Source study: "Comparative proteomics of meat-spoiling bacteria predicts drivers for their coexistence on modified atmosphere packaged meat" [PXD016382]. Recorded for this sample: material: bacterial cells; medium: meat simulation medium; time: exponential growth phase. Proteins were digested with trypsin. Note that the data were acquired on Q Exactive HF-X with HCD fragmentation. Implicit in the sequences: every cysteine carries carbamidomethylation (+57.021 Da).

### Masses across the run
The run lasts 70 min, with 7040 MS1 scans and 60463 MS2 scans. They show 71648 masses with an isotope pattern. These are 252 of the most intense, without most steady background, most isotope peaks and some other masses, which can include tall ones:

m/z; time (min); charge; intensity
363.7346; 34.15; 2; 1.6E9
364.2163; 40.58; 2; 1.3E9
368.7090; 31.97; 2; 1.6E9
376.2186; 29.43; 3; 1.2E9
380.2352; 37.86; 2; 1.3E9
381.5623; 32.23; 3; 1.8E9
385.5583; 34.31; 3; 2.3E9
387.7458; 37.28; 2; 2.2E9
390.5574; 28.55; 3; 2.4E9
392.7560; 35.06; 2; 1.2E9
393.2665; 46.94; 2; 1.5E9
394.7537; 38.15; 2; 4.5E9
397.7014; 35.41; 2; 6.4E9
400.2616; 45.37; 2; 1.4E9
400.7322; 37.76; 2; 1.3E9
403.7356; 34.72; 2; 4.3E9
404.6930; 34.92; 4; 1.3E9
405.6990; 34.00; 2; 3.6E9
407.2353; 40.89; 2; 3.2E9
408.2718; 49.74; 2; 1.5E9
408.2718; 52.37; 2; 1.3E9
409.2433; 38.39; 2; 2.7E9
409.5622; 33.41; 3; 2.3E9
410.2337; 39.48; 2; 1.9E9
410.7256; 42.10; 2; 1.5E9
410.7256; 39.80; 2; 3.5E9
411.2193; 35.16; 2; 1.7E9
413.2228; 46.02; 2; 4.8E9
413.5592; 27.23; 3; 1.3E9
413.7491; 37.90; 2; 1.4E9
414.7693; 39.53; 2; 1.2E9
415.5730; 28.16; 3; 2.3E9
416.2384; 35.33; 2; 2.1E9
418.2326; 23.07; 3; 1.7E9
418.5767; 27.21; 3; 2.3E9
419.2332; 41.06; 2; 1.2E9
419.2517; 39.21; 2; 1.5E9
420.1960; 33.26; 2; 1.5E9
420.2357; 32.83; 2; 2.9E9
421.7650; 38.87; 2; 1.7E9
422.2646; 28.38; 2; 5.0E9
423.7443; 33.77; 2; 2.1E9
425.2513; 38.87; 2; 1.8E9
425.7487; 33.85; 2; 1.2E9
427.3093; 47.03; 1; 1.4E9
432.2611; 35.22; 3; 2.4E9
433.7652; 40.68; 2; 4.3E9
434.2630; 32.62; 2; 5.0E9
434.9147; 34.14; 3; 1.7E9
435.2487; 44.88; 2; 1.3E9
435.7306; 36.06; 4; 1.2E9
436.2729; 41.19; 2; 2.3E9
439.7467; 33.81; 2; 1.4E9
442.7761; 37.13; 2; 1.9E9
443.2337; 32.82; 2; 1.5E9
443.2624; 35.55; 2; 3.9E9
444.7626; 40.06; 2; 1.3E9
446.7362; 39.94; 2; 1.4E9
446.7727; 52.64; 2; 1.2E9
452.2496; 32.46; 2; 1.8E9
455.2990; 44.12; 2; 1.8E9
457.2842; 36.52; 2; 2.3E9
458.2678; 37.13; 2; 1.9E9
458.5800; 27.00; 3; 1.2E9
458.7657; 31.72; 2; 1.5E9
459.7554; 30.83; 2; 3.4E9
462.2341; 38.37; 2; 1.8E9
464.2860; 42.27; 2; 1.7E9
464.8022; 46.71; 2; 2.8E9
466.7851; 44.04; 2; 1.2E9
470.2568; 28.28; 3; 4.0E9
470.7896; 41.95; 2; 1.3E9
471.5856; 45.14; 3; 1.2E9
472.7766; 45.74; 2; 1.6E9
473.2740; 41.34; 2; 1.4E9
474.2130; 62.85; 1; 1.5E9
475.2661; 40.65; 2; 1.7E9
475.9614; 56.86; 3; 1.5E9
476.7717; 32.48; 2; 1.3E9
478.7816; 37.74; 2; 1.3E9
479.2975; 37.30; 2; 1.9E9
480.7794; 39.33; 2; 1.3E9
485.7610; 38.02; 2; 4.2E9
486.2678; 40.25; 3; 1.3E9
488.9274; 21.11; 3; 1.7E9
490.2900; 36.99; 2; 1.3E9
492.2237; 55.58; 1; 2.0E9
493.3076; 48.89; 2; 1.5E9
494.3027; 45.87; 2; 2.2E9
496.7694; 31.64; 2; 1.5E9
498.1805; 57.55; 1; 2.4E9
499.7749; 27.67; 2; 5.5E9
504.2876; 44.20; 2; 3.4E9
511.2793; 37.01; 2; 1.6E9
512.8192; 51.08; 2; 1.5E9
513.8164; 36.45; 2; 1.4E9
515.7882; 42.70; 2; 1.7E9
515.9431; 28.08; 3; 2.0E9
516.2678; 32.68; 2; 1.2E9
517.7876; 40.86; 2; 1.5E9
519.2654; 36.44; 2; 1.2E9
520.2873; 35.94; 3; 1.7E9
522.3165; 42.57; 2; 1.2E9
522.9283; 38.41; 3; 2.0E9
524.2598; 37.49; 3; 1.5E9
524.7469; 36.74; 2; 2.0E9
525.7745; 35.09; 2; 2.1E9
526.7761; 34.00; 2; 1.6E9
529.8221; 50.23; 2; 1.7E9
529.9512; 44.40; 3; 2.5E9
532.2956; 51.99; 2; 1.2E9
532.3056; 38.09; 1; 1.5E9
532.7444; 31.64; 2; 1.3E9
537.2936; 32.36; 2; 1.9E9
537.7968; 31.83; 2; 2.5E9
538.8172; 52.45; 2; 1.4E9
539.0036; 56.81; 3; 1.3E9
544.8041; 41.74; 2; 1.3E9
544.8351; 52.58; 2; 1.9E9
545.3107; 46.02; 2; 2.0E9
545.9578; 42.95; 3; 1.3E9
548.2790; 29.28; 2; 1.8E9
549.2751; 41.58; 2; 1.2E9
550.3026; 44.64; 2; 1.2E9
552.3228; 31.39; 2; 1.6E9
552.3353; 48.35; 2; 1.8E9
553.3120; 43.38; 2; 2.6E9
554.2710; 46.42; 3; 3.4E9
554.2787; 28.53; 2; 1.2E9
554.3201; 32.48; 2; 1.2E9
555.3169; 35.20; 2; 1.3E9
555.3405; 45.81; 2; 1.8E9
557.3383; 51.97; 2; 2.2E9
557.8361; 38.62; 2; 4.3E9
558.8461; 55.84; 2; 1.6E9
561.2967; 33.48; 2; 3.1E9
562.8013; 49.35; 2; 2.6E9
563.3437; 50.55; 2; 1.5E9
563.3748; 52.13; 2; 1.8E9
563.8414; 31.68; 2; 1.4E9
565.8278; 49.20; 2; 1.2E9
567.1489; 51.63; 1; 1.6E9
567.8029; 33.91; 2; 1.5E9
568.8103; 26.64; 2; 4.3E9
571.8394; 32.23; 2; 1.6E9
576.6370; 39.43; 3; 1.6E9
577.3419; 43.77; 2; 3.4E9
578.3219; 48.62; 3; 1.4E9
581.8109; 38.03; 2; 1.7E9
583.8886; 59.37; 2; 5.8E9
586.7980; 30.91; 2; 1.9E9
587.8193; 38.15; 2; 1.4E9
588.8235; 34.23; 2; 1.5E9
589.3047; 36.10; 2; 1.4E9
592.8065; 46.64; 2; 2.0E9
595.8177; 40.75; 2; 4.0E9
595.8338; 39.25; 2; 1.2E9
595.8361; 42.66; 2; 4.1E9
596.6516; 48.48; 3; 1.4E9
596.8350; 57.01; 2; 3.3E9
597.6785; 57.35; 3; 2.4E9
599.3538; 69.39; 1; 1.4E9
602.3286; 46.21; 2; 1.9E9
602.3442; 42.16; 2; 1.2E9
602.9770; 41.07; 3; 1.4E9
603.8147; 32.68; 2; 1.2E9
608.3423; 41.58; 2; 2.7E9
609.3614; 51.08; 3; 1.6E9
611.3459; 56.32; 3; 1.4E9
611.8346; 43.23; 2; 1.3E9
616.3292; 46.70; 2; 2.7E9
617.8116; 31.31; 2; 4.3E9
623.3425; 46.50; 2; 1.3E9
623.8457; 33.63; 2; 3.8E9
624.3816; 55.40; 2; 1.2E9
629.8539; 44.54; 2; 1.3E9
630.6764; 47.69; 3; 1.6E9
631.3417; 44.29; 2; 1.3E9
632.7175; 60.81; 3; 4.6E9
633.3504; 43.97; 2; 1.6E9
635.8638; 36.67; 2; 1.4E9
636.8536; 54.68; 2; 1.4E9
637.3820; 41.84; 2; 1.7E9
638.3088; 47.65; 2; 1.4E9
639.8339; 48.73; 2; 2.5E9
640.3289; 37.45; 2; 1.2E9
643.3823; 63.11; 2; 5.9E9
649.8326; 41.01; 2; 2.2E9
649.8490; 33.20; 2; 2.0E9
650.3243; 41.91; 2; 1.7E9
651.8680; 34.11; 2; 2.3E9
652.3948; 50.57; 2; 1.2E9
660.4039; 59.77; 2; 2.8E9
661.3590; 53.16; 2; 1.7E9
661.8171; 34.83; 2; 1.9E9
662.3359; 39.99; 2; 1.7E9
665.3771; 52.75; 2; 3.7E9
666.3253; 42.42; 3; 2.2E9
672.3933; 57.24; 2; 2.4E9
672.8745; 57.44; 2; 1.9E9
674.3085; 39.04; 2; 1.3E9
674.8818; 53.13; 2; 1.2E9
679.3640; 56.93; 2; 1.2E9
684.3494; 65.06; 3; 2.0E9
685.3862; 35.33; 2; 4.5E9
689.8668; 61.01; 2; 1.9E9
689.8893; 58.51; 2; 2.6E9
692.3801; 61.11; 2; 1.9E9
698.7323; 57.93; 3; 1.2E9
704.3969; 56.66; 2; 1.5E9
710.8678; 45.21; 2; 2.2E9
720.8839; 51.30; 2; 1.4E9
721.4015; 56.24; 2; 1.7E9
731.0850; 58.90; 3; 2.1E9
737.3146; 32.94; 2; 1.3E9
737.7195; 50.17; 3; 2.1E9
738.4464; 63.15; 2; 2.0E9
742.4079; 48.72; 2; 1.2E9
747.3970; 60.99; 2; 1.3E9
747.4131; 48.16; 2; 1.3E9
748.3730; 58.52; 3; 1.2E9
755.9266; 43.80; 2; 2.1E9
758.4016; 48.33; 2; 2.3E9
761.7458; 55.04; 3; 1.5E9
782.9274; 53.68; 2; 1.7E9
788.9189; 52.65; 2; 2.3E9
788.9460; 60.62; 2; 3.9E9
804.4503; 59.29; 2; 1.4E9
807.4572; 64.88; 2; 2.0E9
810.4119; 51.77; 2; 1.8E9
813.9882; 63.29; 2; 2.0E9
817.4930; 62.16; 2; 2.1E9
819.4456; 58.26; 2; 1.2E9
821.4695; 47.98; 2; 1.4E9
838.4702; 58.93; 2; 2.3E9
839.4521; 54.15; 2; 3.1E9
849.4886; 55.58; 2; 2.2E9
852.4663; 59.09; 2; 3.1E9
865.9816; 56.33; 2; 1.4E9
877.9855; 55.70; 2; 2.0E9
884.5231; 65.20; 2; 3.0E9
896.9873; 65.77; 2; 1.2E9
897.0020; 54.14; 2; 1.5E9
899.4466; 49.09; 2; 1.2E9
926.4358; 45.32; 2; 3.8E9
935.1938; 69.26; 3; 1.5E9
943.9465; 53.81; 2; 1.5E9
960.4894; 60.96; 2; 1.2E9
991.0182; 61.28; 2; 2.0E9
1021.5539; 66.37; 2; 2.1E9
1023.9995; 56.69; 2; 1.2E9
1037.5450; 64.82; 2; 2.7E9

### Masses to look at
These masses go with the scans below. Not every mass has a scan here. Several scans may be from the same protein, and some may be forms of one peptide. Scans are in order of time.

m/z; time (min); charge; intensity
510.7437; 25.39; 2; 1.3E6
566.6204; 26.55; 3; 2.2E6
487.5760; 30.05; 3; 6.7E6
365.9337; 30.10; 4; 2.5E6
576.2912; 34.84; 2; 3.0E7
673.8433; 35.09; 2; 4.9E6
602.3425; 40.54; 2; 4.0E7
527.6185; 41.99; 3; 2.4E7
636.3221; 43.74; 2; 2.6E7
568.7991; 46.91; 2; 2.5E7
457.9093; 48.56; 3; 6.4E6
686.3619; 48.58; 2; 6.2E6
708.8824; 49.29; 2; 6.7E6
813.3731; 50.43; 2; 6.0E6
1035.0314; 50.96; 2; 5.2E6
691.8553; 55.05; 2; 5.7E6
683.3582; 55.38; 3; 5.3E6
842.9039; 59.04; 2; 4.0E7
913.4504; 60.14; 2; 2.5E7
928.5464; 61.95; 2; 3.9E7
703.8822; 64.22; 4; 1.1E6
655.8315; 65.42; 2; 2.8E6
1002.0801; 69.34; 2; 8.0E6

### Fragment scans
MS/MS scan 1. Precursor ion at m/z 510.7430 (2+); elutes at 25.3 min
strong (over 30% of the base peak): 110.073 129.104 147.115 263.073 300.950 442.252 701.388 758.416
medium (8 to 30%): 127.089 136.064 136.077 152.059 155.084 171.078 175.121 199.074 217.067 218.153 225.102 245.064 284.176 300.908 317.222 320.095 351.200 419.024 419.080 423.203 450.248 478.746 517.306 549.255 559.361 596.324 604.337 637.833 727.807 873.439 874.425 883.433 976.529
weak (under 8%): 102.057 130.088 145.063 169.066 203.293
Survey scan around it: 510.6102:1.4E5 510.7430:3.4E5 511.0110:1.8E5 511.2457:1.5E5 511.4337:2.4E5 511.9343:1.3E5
Suggested sequence: M(ox)DGPSAEVAK
Conf.: 99%
Fragment annotation:
m/z 102.057: imm E
m/z 129.104: y1-H2O+
m/z 130.088: y1-NH3+
m/z 147.115: y1+
m/z 199.074: b2-CH4SO+
m/z 218.153: y2+
m/z 245.064: b2-H2O+
m/z 263.073: b2+
m/z 317.222: y3+
m/z 320.095: b3+
m/z 351.200: y7++
m/z 478.746: precursor-CH4SO++
m/z 517.306: y5+
m/z 604.337: y6+
m/z 701.388: y7+
m/z 758.416: y8+
m/z 873.439: y9+

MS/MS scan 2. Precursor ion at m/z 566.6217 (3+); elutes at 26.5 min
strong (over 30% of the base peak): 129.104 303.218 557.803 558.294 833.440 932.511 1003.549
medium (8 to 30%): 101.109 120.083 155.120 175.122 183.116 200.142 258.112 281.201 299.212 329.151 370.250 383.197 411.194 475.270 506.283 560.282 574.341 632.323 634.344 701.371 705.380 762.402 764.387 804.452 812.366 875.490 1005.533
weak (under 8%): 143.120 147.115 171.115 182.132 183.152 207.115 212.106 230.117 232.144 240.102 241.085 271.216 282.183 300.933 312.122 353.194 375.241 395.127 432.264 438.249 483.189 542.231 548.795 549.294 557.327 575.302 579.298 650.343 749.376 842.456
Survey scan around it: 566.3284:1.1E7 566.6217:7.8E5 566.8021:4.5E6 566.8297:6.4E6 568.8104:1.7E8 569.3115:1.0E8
Suggested sequence: QASFNAADKSATQTEK isolated at M+1
Conf.: 50%
Fragment annotation:
m/z 101.109: imm K
m/z 120.083: imm F
m/z 129.104: y1-H2O+
m/z 147.115: y1+
m/z 560.282: precursor-H2O+++
m/z 575.302: y11++
m/z 632.323: y12++
m/z 749.376: y14++
m/z 764.387: y7+

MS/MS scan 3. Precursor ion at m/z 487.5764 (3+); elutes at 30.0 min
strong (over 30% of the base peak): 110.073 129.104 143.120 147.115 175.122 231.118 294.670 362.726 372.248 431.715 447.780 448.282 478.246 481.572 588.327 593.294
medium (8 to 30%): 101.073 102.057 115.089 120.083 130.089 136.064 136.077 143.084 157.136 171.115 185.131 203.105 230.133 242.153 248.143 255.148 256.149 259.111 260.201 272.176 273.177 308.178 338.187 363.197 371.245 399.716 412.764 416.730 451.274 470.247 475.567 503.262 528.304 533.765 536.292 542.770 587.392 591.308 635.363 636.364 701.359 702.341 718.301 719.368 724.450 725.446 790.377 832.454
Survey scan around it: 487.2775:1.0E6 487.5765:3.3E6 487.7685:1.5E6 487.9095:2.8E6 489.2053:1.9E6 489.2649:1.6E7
Suggested sequence: QFTETEHHLYR
Conf.: 99%
Fragment annotation:
m/z 101.073: a1+
m/z 102.057: imm E
m/z 110.073: imm H
m/z 120.083: imm F
m/z 136.077: imm Y
m/z 175.122: y1+
m/z 248.143: a2+
m/z 259.111: b2-NH3+
m/z 294.670: y4++
m/z 338.187: y2+
m/z 363.197: y5++
m/z 451.274: y3+
m/z 478.246: y7++
m/z 481.572: precursor-H2O+++
m/z 533.765: y8-H2O++
m/z 542.770: y8++
m/z 593.294: y9++

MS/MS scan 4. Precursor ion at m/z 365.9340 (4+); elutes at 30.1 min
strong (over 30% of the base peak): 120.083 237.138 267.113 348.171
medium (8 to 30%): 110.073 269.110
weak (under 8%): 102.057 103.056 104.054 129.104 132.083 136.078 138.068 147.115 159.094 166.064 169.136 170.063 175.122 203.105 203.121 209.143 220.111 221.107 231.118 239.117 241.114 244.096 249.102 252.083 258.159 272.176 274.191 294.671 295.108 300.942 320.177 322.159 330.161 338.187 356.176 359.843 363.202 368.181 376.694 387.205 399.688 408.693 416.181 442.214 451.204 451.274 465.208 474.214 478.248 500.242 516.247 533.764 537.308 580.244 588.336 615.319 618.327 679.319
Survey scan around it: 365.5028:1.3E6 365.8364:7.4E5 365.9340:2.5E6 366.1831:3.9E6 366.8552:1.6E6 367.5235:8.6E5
Same neutral mass as scan 3, in a different charge state and at about the same time. The peaks in common include that scan's y1+, y2+, y3+, y4++, y5++ and y7++.
Suggested sequence: QFTETEHHLYR
Conf.: 99%
Fragment annotation:
m/z 102.057: imm E
m/z 110.073: imm H
m/z 120.083: imm F
m/z 136.078: imm Y
m/z 175.122: y1+
m/z 294.671: y4++
m/z 320.177: y2-H2O+
m/z 338.187: y2+
m/z 363.202: y5++
m/z 451.274: y3+
m/z 478.248: y7++
m/z 533.764: y8-H2O++
m/z 588.336: y4+

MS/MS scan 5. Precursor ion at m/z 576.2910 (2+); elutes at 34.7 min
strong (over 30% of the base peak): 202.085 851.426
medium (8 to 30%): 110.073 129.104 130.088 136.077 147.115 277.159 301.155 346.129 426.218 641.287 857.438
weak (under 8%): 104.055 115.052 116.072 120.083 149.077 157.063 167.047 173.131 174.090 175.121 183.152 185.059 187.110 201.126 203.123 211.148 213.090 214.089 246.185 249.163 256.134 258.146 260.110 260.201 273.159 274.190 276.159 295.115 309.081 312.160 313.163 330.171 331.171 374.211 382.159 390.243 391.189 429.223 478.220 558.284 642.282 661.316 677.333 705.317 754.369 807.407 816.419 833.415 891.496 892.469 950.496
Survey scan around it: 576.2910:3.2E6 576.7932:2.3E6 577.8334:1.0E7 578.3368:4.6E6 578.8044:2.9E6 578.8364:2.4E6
Suggested sequence: SNVPLYSDEK
Conf.: 99%
Fragment annotation:
m/z 129.104: y1-H2O+
m/z 130.088: y1-NH3+
m/z 136.077: imm Y
m/z 147.115: y1+
m/z 174.090: a2+
m/z 183.152: int(PL-CO)
m/z 185.059: b2-NH3+
m/z 202.085: b2+
m/z 211.148: int(PL)
m/z 249.163: int(LY-CO)
m/z 258.146: y2-H2O+
m/z 273.159: a3+
m/z 276.159: y2+
m/z 277.159: int(LY)
m/z 301.155: b3+
m/z 374.211: int(PLY)
m/z 391.189: y3+
m/z 426.218: y7++
m/z 478.220: y4+
m/z 641.287: y5+
m/z 705.317: int(PLYSDE)
m/z 754.369: y6+
m/z 833.415: y7-H2O+
m/z 851.426: y7+
m/z 950.496: y8+

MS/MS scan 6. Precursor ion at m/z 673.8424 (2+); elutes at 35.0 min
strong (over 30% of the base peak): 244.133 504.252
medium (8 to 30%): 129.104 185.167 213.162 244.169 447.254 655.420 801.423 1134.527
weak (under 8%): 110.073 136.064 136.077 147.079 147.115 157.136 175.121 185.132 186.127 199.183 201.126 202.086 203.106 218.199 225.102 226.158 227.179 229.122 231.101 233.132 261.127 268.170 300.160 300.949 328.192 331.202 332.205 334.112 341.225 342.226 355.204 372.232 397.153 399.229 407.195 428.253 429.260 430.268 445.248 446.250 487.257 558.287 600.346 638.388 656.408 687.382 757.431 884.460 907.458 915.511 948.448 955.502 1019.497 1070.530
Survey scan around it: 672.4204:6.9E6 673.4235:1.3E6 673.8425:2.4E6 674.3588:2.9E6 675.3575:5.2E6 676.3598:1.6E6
Suggested sequence: VLDAM(ox)NSLDQPK
Conf.: 99%
Fragment annotation:
m/z 129.104: y1-H2O+
m/z 147.115: y1+
m/z 185.167: a2+
m/z 213.162: b2+
m/z 226.158: y2-H2O+
m/z 244.169: y2+
m/z 300.160: int(LDA)
m/z 328.192: b3+
m/z 334.112: int(DAM(ox))
m/z 355.204: y3-NH3+
m/z 372.232: y3+
m/z 399.229: b4+
m/z 487.257: y4+
m/z 600.346: y5+
m/z 687.382: y6+
m/z 801.423: y7+
m/z 884.460: y8-CH4SO+
m/z 955.502: y9-CH4SO+
m/z 1019.497: y9+
m/z 1070.530: y10-CH4SO+
m/z 1134.527: y10+

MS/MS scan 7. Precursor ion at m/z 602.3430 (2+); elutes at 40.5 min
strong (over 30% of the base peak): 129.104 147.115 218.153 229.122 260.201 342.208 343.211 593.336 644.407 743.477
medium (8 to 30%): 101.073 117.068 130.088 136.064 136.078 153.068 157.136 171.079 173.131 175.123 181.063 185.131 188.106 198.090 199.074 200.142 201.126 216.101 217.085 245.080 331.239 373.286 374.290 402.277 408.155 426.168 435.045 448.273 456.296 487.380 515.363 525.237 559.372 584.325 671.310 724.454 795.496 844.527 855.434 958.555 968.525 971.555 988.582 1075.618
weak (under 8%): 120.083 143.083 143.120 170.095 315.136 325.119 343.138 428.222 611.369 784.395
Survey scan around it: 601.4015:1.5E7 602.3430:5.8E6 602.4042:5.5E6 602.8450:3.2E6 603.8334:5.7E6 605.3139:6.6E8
Suggested sequence: QSGSTVEIAIAK
Conf.: 99%
Fragment annotation:
m/z 101.073: a1+
m/z 129.104: y1-H2O+
m/z 130.088: y1-NH3+
m/z 147.115: y1+
m/z 157.136: int(IA-CO)
m/z 185.131: int(IA)
m/z 188.106: a2+
m/z 198.090: b2-H2O+
m/z 199.074: b2-NH3+
m/z 200.142: y2-H2O+
m/z 201.126: y2-NH3+
m/z 216.101: b2+
m/z 218.153: y2+
m/z 229.122: int(VE)
m/z 331.239: y3+
m/z 342.208: int(VEI)
m/z 402.277: y4+
m/z 515.363: y5+
m/z 593.336: precursor-H2O++
m/z 644.407: y6+
m/z 671.310: b7-H2O+
m/z 743.477: y7+
m/z 784.395: b8-H2O+
m/z 844.527: y8+
m/z 855.434: b9-H2O+
m/z 968.525: b10-H2O+
m/z 971.555: y10-NH3+
m/z 988.582: y10+
m/z 1075.618: y11+

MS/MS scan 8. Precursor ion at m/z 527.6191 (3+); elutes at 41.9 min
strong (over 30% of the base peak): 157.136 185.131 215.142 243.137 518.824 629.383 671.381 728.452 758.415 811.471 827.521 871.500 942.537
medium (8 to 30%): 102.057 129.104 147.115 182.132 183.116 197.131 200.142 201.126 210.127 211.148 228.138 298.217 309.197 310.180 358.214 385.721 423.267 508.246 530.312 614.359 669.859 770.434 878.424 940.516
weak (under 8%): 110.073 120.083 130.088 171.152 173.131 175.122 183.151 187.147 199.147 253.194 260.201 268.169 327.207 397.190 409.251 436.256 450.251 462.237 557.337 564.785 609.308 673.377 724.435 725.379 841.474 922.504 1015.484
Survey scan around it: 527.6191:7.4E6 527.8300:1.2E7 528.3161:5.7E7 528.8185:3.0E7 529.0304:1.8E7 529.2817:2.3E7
Suggested sequence: IEPLLHGGGQEAGFR
Conf.: 90%
Fragment annotation:
m/z 102.057: imm E
m/z 110.073: imm H
m/z 120.083: imm F
m/z 175.122: y1+
m/z 215.142: a2+
m/z 243.137: b2+
m/z 450.251: y4+
m/z 508.246: y10++
m/z 564.785: y11++
m/z 669.859: y13++
m/z 725.379: y14-H2O++
m/z 878.424: y9+
m/z 1015.484: y10+
Probable second peptide in the scan: IALSGGPELAK (2+), giving y1+ 147.115, b2+ 185.131, b3+ 298.217, y5+ 557.337, y6+ 614.359, y7+ 671.381, y8+ 758.415, y9+ 871.500, y10+ 942.537

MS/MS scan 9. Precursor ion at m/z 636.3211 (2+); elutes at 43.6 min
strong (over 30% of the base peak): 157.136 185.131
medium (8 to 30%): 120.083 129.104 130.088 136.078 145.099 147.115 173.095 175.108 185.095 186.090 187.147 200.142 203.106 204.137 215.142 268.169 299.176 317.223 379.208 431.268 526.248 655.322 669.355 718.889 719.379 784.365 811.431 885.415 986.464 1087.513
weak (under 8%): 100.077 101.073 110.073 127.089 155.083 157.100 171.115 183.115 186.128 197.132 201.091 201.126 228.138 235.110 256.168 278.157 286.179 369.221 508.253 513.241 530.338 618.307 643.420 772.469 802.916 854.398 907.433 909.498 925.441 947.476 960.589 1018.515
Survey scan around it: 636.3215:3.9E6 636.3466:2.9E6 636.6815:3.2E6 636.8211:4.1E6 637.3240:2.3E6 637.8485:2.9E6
Suggested sequence: AITTTEFETMK
Conf.: 99%
Fragment annotation:
m/z 120.083: imm F
m/z 129.104: y1-H2O+
m/z 130.088: y1-NH3+
m/z 147.115: y1+
m/z 157.136: a2+
m/z 185.095: int(TT-H2O)
m/z 185.131: b2+
m/z 187.147: int(IT-CO)
m/z 197.132: int(IT-H2O)
m/z 203.106: int(TT)
m/z 215.142: int(IT)
m/z 268.169: b3-H2O+
m/z 278.157: y2+
m/z 286.179: b3+
m/z 369.221: b4-H2O+
m/z 379.208: y3+
m/z 508.253: y4+
m/z 655.322: y5+
m/z 784.365: y6+
m/z 885.415: y7+
m/z 986.464: y8+
m/z 1087.513: y9+
Probable second peptide in the scan: ATIGQVGNEQHELVNIGK (3+), giving b2+ 173.095, y2+ 204.137, y3+ 317.223, y4+ 431.268, y5+ 530.338, y6+ 643.420, y7+ 772.469

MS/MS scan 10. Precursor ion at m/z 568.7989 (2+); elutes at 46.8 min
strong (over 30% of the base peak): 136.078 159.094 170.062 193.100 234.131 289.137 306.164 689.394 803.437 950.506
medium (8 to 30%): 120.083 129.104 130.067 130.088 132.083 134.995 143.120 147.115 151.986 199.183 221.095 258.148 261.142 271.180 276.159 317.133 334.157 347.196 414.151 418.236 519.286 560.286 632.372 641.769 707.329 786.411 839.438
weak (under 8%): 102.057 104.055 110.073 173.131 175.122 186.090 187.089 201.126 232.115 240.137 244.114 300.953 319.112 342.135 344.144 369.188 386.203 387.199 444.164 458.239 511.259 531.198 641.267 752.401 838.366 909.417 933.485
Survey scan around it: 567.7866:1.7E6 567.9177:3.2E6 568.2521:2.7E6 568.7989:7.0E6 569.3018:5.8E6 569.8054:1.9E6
Suggested sequence: WFNGLTAAEK
Conf.: 99%
Fragment annotation:
m/z 102.057: imm E
m/z 120.083: imm F
m/z 129.104: y1-H2O+
m/z 130.088: y1-NH3+
m/z 147.115: y1+
m/z 159.094: imm W
m/z 258.148: y2-H2O+
m/z 276.159: y2+
m/z 306.164: a2+
m/z 334.157: b2+
m/z 347.196: y3+
m/z 418.236: y4+
m/z 519.286: y5+
m/z 560.286: precursor-NH3++
m/z 632.372: y6+
m/z 689.394: y7+
m/z 786.411: y8-NH3+
m/z 803.437: y8+
m/z 933.485: y9-NH3+
m/z 950.506: y9+

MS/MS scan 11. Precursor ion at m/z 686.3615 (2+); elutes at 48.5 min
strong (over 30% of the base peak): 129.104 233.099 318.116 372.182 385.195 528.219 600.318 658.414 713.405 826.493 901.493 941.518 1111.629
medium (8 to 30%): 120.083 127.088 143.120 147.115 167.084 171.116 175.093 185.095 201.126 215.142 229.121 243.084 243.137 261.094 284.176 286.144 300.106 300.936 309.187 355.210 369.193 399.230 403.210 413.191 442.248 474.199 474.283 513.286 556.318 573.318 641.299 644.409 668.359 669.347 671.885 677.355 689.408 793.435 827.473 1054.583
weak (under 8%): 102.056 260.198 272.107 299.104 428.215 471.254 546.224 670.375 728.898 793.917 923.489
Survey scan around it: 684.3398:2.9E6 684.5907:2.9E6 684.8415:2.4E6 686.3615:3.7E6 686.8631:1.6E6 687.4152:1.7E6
Suggested sequence: EMGIDLLSASAHK
Conf.: 99%
Fragment annotation:
m/z 102.056: a1+
m/z 129.104: y1-H2O+
m/z 143.120: int(GI-CO)
m/z 147.115: y1+
m/z 171.116: int(GI)
m/z 201.126: int(LS)
m/z 229.121: int(ID)
m/z 233.099: a2+
m/z 243.084: b2-H2O+
m/z 261.094: b2+
m/z 284.176: y2+
m/z 286.144: int(GID)
m/z 300.106: b3-H2O+
m/z 318.116: b3+
m/z 355.210: y3+
m/z 399.230: int(GIDL)
m/z 413.191: b4-H2O+
m/z 442.248: y4+
m/z 513.286: y5+
m/z 528.219: b5-H2O+
m/z 556.318: y11++
m/z 600.318: y6+
m/z 641.299: b6-H2O+
m/z 677.355: precursor-H2O++
m/z 713.405: y7+
m/z 826.493: y8+
m/z 941.518: y9+
m/z 1111.629: y11+

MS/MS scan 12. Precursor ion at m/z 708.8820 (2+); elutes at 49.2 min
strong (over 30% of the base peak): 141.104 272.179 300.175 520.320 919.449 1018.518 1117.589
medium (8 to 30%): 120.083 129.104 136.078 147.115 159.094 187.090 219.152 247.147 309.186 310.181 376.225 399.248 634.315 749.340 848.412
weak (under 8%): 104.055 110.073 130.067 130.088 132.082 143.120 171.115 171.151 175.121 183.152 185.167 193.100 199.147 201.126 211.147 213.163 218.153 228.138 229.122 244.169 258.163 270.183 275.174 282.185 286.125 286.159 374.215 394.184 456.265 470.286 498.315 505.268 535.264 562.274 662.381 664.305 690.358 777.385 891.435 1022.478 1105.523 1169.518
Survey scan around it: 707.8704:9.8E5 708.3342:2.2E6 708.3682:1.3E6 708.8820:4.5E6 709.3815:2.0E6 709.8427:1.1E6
Suggested sequence: IWVVAVDEETQK
Conf.: 99%
Fragment annotation:
m/z 129.104: y1-H2O+
m/z 130.088: y1-NH3+
m/z 143.120: int(VA-CO)
m/z 147.115: y1+
m/z 159.094: imm W
m/z 171.115: int(VA)
m/z 171.151: int(VV-CO)
m/z 199.147: int(VV)
m/z 258.163: int(WV-CO)
m/z 270.183: int(VVA)
m/z 272.179: a2+
m/z 275.174: y2+
m/z 286.159: int(WV)
m/z 300.175: b2+
m/z 376.225: y3+
m/z 399.248: b3+
m/z 456.265: int(WVVA)
m/z 498.315: b4+
m/z 505.268: y4+
m/z 634.315: y5+
m/z 749.340: y6+
m/z 848.412: y7+
m/z 919.449: y8+
m/z 1018.518: y9+
m/z 1117.589: y10+
Probable second peptide in the scan: FVM(ox)MNIEGMEAK (2+), giving y2+ 218.153, b2+ 247.147, b3+ 394.184, y5+ 535.264, y6+ 664.305, y8+ 891.435, y9+ 1022.478, y10+ 1169.518

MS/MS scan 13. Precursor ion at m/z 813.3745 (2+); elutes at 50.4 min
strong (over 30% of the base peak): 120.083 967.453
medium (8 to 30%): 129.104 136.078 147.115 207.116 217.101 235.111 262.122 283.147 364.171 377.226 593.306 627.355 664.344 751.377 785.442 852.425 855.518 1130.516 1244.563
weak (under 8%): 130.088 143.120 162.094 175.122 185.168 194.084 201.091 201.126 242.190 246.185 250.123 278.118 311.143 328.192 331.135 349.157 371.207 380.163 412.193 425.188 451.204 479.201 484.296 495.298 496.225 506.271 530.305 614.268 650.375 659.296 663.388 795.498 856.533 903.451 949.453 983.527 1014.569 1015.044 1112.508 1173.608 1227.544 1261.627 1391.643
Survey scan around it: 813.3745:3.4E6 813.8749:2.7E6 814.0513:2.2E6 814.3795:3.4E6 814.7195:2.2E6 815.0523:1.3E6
Suggested sequence: FSFNYDTSASEMVK
Conf.: 99%
Fragment annotation:
m/z 120.083: imm F
m/z 129.104: y1-H2O+
m/z 130.088: y1-NH3+
m/z 136.078: imm Y
m/z 147.115: y1+
m/z 207.116: a2+
m/z 217.101: b2-H2O+
m/z 235.111: b2+
m/z 246.185: y2+
m/z 250.123: int(NY-CO)
m/z 262.122: int(FN)
m/z 278.118: int(NY)
m/z 349.157: int(SFN)
m/z 364.171: b3-H2O+
m/z 377.226: y3+
m/z 425.188: int(FNY)
m/z 479.201: b4-NH3+
m/z 496.225: b4+
m/z 506.271: y4+
m/z 593.306: y5+
m/z 614.268: y11-NH3++
m/z 659.296: b5+
m/z 664.344: y6+
m/z 751.377: y7+
m/z 852.425: y8+
m/z 967.453: y9+
m/z 1112.508: y10-H2O+
m/z 1130.516: y10+
m/z 1227.544: y11-NH3+
m/z 1244.563: y11+
m/z 1391.643: y12+

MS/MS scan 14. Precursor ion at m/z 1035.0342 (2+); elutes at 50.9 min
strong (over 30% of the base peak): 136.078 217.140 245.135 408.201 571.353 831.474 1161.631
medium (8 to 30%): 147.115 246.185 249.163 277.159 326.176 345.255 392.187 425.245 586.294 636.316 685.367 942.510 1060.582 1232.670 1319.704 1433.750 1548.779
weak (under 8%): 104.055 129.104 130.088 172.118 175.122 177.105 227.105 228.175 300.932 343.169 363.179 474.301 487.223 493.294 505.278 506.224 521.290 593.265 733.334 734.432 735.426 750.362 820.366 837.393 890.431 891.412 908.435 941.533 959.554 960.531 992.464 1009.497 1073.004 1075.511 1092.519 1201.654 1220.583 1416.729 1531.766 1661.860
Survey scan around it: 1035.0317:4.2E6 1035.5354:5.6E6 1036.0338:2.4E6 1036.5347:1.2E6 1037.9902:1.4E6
Suggested sequence: MIYLDNSATTQPYPEVVK
Conf.: 99%
Fragment annotation:
m/z 104.055: imm M
m/z 129.104: y1-H2O+
m/z 130.088: y1-NH3+
m/z 136.078: imm Y
m/z 147.115: y1+
m/z 217.140: a2+
m/z 227.105: int(PE)
m/z 228.175: y2-H2O+
m/z 245.135: b2+
m/z 246.185: y2+
m/z 249.163: int(IY-CO)
m/z 277.159: int(IY)
m/z 326.176: int(PEV)
m/z 343.169: int(LDN)
m/z 345.255: y3+
m/z 392.187: int(YLD)
m/z 408.201: b3+
m/z 425.245: int(PEVV)
m/z 474.301: y4+
m/z 487.223: int(PYPE)
m/z 493.294: a4+
m/z 521.290: b4+
m/z 571.353: y5+
m/z 586.294: int(PYPEV)
m/z 636.316: b5+
m/z 685.367: int(PYPEVV)
m/z 733.334: b6-NH3+
m/z 750.362: b6+
m/z 820.366: b7-NH3+
m/z 831.474: y7+
m/z 837.393: b7+
m/z 891.412: b8-NH3+
m/z 908.435: b8+
m/z 942.510: y8-NH3+
m/z 992.464: b9-NH3+
m/z 1060.582: y9+
m/z 1092.519: b10-H2O+
m/z 1161.631: y10+
m/z 1220.583: b11-H2O+
m/z 1232.670: y11+
m/z 1319.704: y12+
m/z 1416.729: y13-NH3+
m/z 1433.750: y13+
m/z 1548.779: y14+
m/z 1661.860: y15+

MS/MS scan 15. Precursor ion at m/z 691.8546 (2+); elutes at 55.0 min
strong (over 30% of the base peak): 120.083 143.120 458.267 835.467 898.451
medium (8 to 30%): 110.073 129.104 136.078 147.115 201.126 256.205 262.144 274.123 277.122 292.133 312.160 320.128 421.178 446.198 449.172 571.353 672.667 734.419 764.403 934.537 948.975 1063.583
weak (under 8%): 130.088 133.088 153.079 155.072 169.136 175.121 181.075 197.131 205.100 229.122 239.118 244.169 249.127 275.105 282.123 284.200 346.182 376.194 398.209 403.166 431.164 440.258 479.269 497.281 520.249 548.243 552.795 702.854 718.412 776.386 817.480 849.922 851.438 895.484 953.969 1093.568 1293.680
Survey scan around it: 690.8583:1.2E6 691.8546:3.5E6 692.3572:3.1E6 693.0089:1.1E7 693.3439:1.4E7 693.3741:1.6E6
Suggested sequence: N(deam)GFEVTYLPVDK
Conf.: 98%
Fragment annotation:
m/z 120.083: imm F
m/z 129.104: y1-H2O+
m/z 130.088: y1-NH3+
m/z 136.078: imm Y
m/z 147.115: y1+
m/z 169.136: int(PV-CO)
m/z 197.131: int(PV)
m/z 201.126: int(VT)
m/z 205.100: int(GF)
m/z 229.122: int(EV)
m/z 249.127: int(FE-CO)
m/z 262.144: y2+
m/z 277.122: int(FE)
m/z 292.133: a3+
m/z 312.160: int(PVD)
m/z 320.128: b3+
m/z 376.194: int(FEV)
m/z 421.178: a4+
m/z 431.164: b4-H2O+
m/z 440.258: y4-H2O+
m/z 449.172: b4+
m/z 458.267: y4+
m/z 520.249: a5+
m/z 548.243: b5+
m/z 571.353: y5+
m/z 734.419: y6+
m/z 835.467: y7+
m/z 934.537: y8+
m/z 1063.583: y9+

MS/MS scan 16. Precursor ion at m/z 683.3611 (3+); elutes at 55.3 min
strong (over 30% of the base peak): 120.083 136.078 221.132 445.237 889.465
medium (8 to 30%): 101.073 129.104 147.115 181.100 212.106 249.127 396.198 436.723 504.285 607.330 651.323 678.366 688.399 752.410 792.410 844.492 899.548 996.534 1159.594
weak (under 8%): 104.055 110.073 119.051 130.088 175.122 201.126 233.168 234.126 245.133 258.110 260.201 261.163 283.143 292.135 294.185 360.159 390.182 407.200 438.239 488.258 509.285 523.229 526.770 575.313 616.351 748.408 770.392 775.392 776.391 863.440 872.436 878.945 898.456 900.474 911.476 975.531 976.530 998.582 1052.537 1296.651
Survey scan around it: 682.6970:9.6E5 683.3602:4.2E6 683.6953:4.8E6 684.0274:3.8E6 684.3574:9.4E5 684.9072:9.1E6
Suggested sequence: TFFIKDPFYPNAGQQFK
Conf.: 99%
Fragment annotation:
m/z 101.073: imm Q
m/z 120.083: imm F
m/z 129.104: y1-H2O+
m/z 130.088: y1-NH3+
m/z 136.078: imm Y
m/z 147.115: y1+
m/z 212.106: int(PN)
m/z 221.132: a2+
m/z 233.168: int(FI-CO)
m/z 245.133: int(PF)
m/z 249.127: b2+
m/z 261.163: int(FI)
m/z 283.143: int(PNA)
m/z 294.185: y2+
m/z 360.159: int(DPF)
m/z 396.198: b3+
m/z 436.723: y8-NH3++
m/z 445.237: y8++
m/z 488.258: int(KDPF)
m/z 509.285: b4+
m/z 523.229: int(DPFY)
m/z 526.770: y9++
m/z 607.330: y5+
m/z 678.366: y6+
m/z 752.410: b6+
m/z 770.392: y13++
m/z 775.392: y7-NH3+
m/z 792.410: y7+
m/z 872.436: y8-NH3+
m/z 889.465: y8+
m/z 900.474: y15++
m/z 996.534: b8+
m/z 1052.537: y9+
m/z 1159.594: b9+
m/z 1296.651: y11+
Probable second peptide in the scan: NFQILMDESIR (2+), giving y1+ 175.122, b3+ 390.182, y4+ 504.285, b5+ 616.351, y7+ 863.440, y8+ 976.530

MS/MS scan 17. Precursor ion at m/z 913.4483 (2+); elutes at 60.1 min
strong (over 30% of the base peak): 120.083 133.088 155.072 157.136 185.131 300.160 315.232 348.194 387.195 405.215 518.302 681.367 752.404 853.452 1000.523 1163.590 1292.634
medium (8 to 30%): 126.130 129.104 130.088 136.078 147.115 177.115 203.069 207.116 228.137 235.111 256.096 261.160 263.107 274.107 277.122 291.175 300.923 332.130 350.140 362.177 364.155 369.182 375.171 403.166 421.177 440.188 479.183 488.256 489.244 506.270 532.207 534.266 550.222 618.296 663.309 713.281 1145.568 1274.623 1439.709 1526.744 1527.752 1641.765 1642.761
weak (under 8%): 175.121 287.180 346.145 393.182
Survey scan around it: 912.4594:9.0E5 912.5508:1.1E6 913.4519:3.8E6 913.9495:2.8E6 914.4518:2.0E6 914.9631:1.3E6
Suggested sequence: IADSFEYFTAYLGSNK
Conf.: 99%
Fragment annotation:
m/z 120.083: imm F
m/z 129.104: y1-H2O+
m/z 130.088: y1-NH3+
m/z 136.078: imm Y
m/z 147.115: y1+
m/z 157.136: a2+
m/z 185.131: b2+
m/z 203.069: int(DS)
m/z 207.116: int(SF-CO)
m/z 235.111: int(SF)
m/z 256.096: int(ADS-H2O)
m/z 261.160: y2+
m/z 274.107: int(ADS)
m/z 277.122: int(FE)
m/z 300.160: b3+
m/z 332.130: int(DSF-H2O)
m/z 346.145: int(SFE-H2O)
m/z 348.194: y3+
m/z 350.140: int(DSF)
m/z 364.155: int(SFE)
m/z 369.182: b4-H2O+
m/z 387.195: b4+
m/z 405.215: y4+
m/z 421.177: int(ADSF)
m/z 440.188: int(FEY)
m/z 479.183: int(DSFE)
m/z 506.270: a5+
m/z 518.302: y5+
m/z 534.266: b5+
m/z 663.309: b6+
m/z 681.367: y6+
m/z 752.404: y7+
m/z 853.452: y8+
m/z 1000.523: y9+
m/z 1163.590: y10+
m/z 1274.623: y11-H2O+
m/z 1292.634: y11+
m/z 1439.709: y12+
m/z 1526.744: y13+
m/z 1527.752: y13+ M+1
m/z 1641.765: y14+
m/z 1642.761: y14+ M+1

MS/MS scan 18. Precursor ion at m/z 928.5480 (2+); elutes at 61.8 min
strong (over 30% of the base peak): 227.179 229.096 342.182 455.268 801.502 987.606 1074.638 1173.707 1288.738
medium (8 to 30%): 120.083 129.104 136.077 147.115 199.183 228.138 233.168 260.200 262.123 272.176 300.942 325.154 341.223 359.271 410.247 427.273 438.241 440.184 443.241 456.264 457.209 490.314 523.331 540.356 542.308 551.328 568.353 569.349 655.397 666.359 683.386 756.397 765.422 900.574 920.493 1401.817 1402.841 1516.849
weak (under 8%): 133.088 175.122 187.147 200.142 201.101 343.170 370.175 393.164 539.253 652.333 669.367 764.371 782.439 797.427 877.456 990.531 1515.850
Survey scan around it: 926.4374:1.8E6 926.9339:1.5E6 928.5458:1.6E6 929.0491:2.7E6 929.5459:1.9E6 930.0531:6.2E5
Suggested sequence: LLNNLDVSSVPTLMVIK
Conf.: 99%
Fragment annotation:
m/z 129.104: y1-H2O+
m/z 147.115: y1+
m/z 199.183: a2+
m/z 200.142: int(LN-CO)
m/z 201.101: int(NN-CO)
m/z 227.179: b2+
m/z 228.138: int(LN)
m/z 229.096: int(NN)
m/z 260.200: y2+
m/z 341.223: b3+
m/z 342.182: int(LNN)
m/z 359.271: y3+
m/z 427.273: a4+
m/z 438.241: b4-NH3+
m/z 443.241: int(PTLM)
m/z 455.268: b4+
m/z 457.209: int(NNLD)
m/z 490.314: y4+
m/z 540.356: a5+
m/z 542.308: int(PTLMV)
m/z 551.328: b5-NH3+
m/z 568.353: b5+
m/z 655.397: int(PTLMVI)
m/z 666.359: b6-NH3+
m/z 683.386: b6+
m/z 765.422: b7-NH3+
m/z 801.502: y7+
m/z 900.574: y8+
m/z 987.606: y9+
m/z 1074.638: y10+
m/z 1173.707: y11+
m/z 1288.738: y12+
m/z 1401.817: y13+

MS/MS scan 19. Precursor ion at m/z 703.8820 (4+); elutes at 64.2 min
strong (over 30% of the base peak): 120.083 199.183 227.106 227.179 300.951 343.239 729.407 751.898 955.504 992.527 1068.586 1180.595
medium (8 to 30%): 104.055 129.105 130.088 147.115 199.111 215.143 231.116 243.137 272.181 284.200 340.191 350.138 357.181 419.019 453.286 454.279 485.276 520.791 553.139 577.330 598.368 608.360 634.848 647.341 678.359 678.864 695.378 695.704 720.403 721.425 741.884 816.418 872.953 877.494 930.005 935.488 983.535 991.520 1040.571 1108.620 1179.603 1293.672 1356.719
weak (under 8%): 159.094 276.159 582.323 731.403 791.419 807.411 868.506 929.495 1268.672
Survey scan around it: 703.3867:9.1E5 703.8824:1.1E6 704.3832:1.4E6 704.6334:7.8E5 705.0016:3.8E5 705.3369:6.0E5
Suggested sequence: KINELMPEIIEFSDLGDFIHQPVK
Conf.: 99%
Fragment annotation:
m/z 104.055: imm M
m/z 120.083: imm F
m/z 129.105: y1-H2O+
m/z 130.088: y1-NH3+
m/z 147.115: y1+
m/z 199.111: int(PE-CO)
m/z 199.183: int(II-CO)
m/z 227.106: int(PE)
m/z 227.179: int(II)
m/z 243.137: b4++
m/z 340.191: int(PEI)
m/z 343.239: y3+
m/z 350.138: int(FSD)
m/z 357.181: int(INE)
m/z 453.286: y4-H2O+
m/z 454.279: y4-NH3+
m/z 485.276: b4+
m/z 520.791: y9++
m/z 577.330: y10++
m/z 582.323: b10-H2O++
m/z 598.368: b5+
m/z 608.360: y5+
m/z 634.848: y11++
m/z 647.341: b11-NH3++
m/z 678.359: y12++
m/z 678.864: y12++ M+1
m/z 695.378: y18+++
m/z 720.403: b12-H2O++
m/z 729.407: b6+
m/z 751.898: y13++
m/z 807.411: y14-H2O++
m/z 816.418: y14++
m/z 868.506: y7+
m/z 872.953: y15++
m/z 929.495: y16++
m/z 930.005: y16++ M+1
m/z 955.504: b8+
m/z 983.535: y8+
m/z 1040.571: y9+
m/z 1068.586: b9+
m/z 1268.672: y11+
m/z 1293.672: b11-NH3+

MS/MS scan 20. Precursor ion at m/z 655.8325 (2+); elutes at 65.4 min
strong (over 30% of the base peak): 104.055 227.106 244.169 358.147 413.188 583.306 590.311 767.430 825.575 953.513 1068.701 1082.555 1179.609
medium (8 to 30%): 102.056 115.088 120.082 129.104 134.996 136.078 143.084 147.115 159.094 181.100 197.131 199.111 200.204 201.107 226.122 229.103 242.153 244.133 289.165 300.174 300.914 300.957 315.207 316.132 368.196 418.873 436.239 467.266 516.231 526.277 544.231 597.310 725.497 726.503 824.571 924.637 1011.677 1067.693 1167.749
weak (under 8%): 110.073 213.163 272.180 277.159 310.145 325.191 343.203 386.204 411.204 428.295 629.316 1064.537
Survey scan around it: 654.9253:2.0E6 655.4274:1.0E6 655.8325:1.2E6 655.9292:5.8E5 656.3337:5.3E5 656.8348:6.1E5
Suggested sequence: MPEWLAFFGGR
Conf.: 99%
Fragment annotation:
m/z 102.056: imm E
m/z 104.055: imm M
m/z 120.082: imm F
m/z 159.094: imm W
m/z 199.111: int(PE-CO)
m/z 201.107: a2+
m/z 227.106: int(PE)
m/z 229.103: b2+
m/z 272.180: int(WL-CO)
m/z 289.165: y3+
m/z 300.174: int(WL)
m/z 316.132: int(EW)
m/z 358.147: b3+
m/z 413.188: int(PEW)
m/z 436.239: y4+
m/z 516.231: a4+
m/z 544.231: b4+
m/z 583.306: y5+
m/z 590.311: y10++
m/z 597.310: int(PEWLA)
m/z 767.430: y7+
m/z 953.513: y8+
m/z 1064.537: y9-H2O+
m/z 1082.555: y9+
m/z 1179.609: y10+

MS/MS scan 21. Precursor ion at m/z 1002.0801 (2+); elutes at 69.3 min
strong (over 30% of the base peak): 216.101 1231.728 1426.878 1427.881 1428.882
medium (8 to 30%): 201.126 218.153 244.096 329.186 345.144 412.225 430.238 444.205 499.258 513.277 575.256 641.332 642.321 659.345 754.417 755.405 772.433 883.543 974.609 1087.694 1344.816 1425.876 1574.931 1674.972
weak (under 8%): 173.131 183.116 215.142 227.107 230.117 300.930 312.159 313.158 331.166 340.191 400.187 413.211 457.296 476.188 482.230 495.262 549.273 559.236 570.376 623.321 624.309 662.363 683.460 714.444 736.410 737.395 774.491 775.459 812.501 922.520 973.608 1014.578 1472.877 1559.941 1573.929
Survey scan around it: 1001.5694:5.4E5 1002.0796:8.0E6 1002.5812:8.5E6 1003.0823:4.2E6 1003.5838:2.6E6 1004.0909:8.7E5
Suggested sequence: TNITTQIPVLFILEAMAK
Conf.: 99%
Fragment annotation:
m/z 201.126: y2-NH3+
m/z 215.142: int(IT)
m/z 216.101: b2+
m/z 218.153: y2+
m/z 230.117: int(TQ)
m/z 312.159: b3-NH3+
m/z 329.186: b3+
m/z 331.166: int(TTQ)
m/z 412.225: b4-H2O+
m/z 413.211: b4-NH3+
m/z 430.238: b4+
m/z 513.277: b5-H2O+
m/z 549.273: y5+
m/z 570.376: int(PVLFI)
m/z 641.332: b6-H2O+
m/z 642.321: b6-NH3+
m/z 659.345: b6+
m/z 662.363: y6+
m/z 683.460: int(PVLFIL)
m/z 754.417: b7-H2O+
m/z 755.405: b7-NH3+
m/z 772.433: b7+
m/z 922.520: y8+
m/z 1231.728: y11+
m/z 1344.816: y12+
m/z 1472.877: y13+
m/z 1573.929: y14+
m/z 1574.931: y14+ M+1
m/z 1674.972: y15+

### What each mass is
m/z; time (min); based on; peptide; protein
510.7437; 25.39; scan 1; M(ox)DGPSAEVAK; Teichoic acid ABC transporter ATP-binding protein (A0A1D2LZJ6)
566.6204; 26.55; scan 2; QASFNAADKSATQTEK isolated at M+1 (uncertain); Thioredoxin (A0A1D2KBJ1), if the peptide is right
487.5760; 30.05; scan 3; QFTETEHHLYR; Putative HTH-type transcriptional regulator (A0A2X0Q182)
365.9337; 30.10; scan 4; QFTETEHHLYR; Putative HTH-type transcriptional regulator (A0A2X0Q182)
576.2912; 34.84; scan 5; SNVPLYSDEK; Teichoic acid ABC transporter ATP-binding protein (A0A1D2LZJ6)
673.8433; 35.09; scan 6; VLDAM(ox)NSLDQPK; Teichoic acid ABC transporter ATP-binding protein (A0A1D2LZJ6)
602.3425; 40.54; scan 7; QSGSTVEIAIAK; Teichoic acid ABC transporter ATP-binding protein (A0A1D2LZJ6)
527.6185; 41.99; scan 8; IEPLLHGGGQEAGFR; Cysteine desulfurase (A0A1D2KXT7)
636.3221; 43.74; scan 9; AITTTEFETMK; Thioredoxin (A0A1D2KBJ1)
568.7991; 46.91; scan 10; WFNGLTAAEK; Teichoic acid ABC transporter ATP-binding protein (A0A1D2LZJ6)
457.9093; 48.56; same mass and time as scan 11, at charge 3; EMGIDLLSASAHK; Cysteine desulfurase (A0A1D2KXT7)
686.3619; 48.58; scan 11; EMGIDLLSASAHK; Cysteine desulfurase (A0A1D2KXT7)
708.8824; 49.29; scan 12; IWVVAVDEETQK; coaE
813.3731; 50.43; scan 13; FSFNYDTSASEMVK; Cysteine desulfurase (A0A1D2KXT7)
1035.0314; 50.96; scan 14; MIYLDNSATTQPYPEVVK; Cysteine desulfurase (A0A1D2KXT7)
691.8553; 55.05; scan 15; N(deam)GFEVTYLPVDK; Cysteine desulfurase (A0A1D2KXT7)
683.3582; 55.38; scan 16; TFFIKDPFYPNAGQQFK; Putative HTH-type transcriptional regulator (A0A2X0Q182)
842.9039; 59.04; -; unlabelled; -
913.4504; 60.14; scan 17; IADSFEYFTAYLGSNK; Teichoic acid ABC transporter ATP-binding protein (A0A1D2LZJ6)
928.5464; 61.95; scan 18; LLNNLDVSSVPTLMVIK; Thioredoxin (A0A1D2KBJ1)
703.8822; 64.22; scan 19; KINELMPEIIEFSDLGDFIHQPVK; Teichoic acid ABC transporter ATP-binding protein (A0A1D2LZJ6)
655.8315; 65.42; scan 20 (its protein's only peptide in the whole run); MPEWLAFFGGR; PTS N-acetyl glucosamine transporter subunit IIABC (A0A1D2L998) (rests on one peptide)
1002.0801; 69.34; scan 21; TNITTQIPVLFILEAMAK; Putative HTH-type transcriptional regulator (A0A2X0Q182)

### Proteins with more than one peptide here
- Scans 1, 5, 6, 7, 10, 17 and 19: 7 peptides of Teichoic acid ABC transporter ATP-binding protein (CNY62_01045, A0A1D2LZJ6). These scans cover residues 119-142, 223-232, 240-249, 356-365, 385-396, 431-446 and 449-460 of its 534 residues.
- Scans 3, 4, 16 and 21: 3 peptides of Putative HTH-type transcriptional regulator (BTBSAS_160007, A0A2X0Q182). These scans cover residues 10-20, 141-157 and 218-235 of its 244 residues.
- Scans 8, 11, 13, 14 and 15: 5 peptides of Cysteine desulfurase (CNY62_09260, A0A1D2KXT7). These scans cover residues 1-18, 111-122, 189-201, 219-233 and 349-362 of its 379 residues.
- Scans 9 and 18: 2 peptides of Thioredoxin (CNY62_03835, A0A1D2KBJ1). These scans cover residues 40-50 and 105-121 of its 149 residues. Scan 2 may belong here too.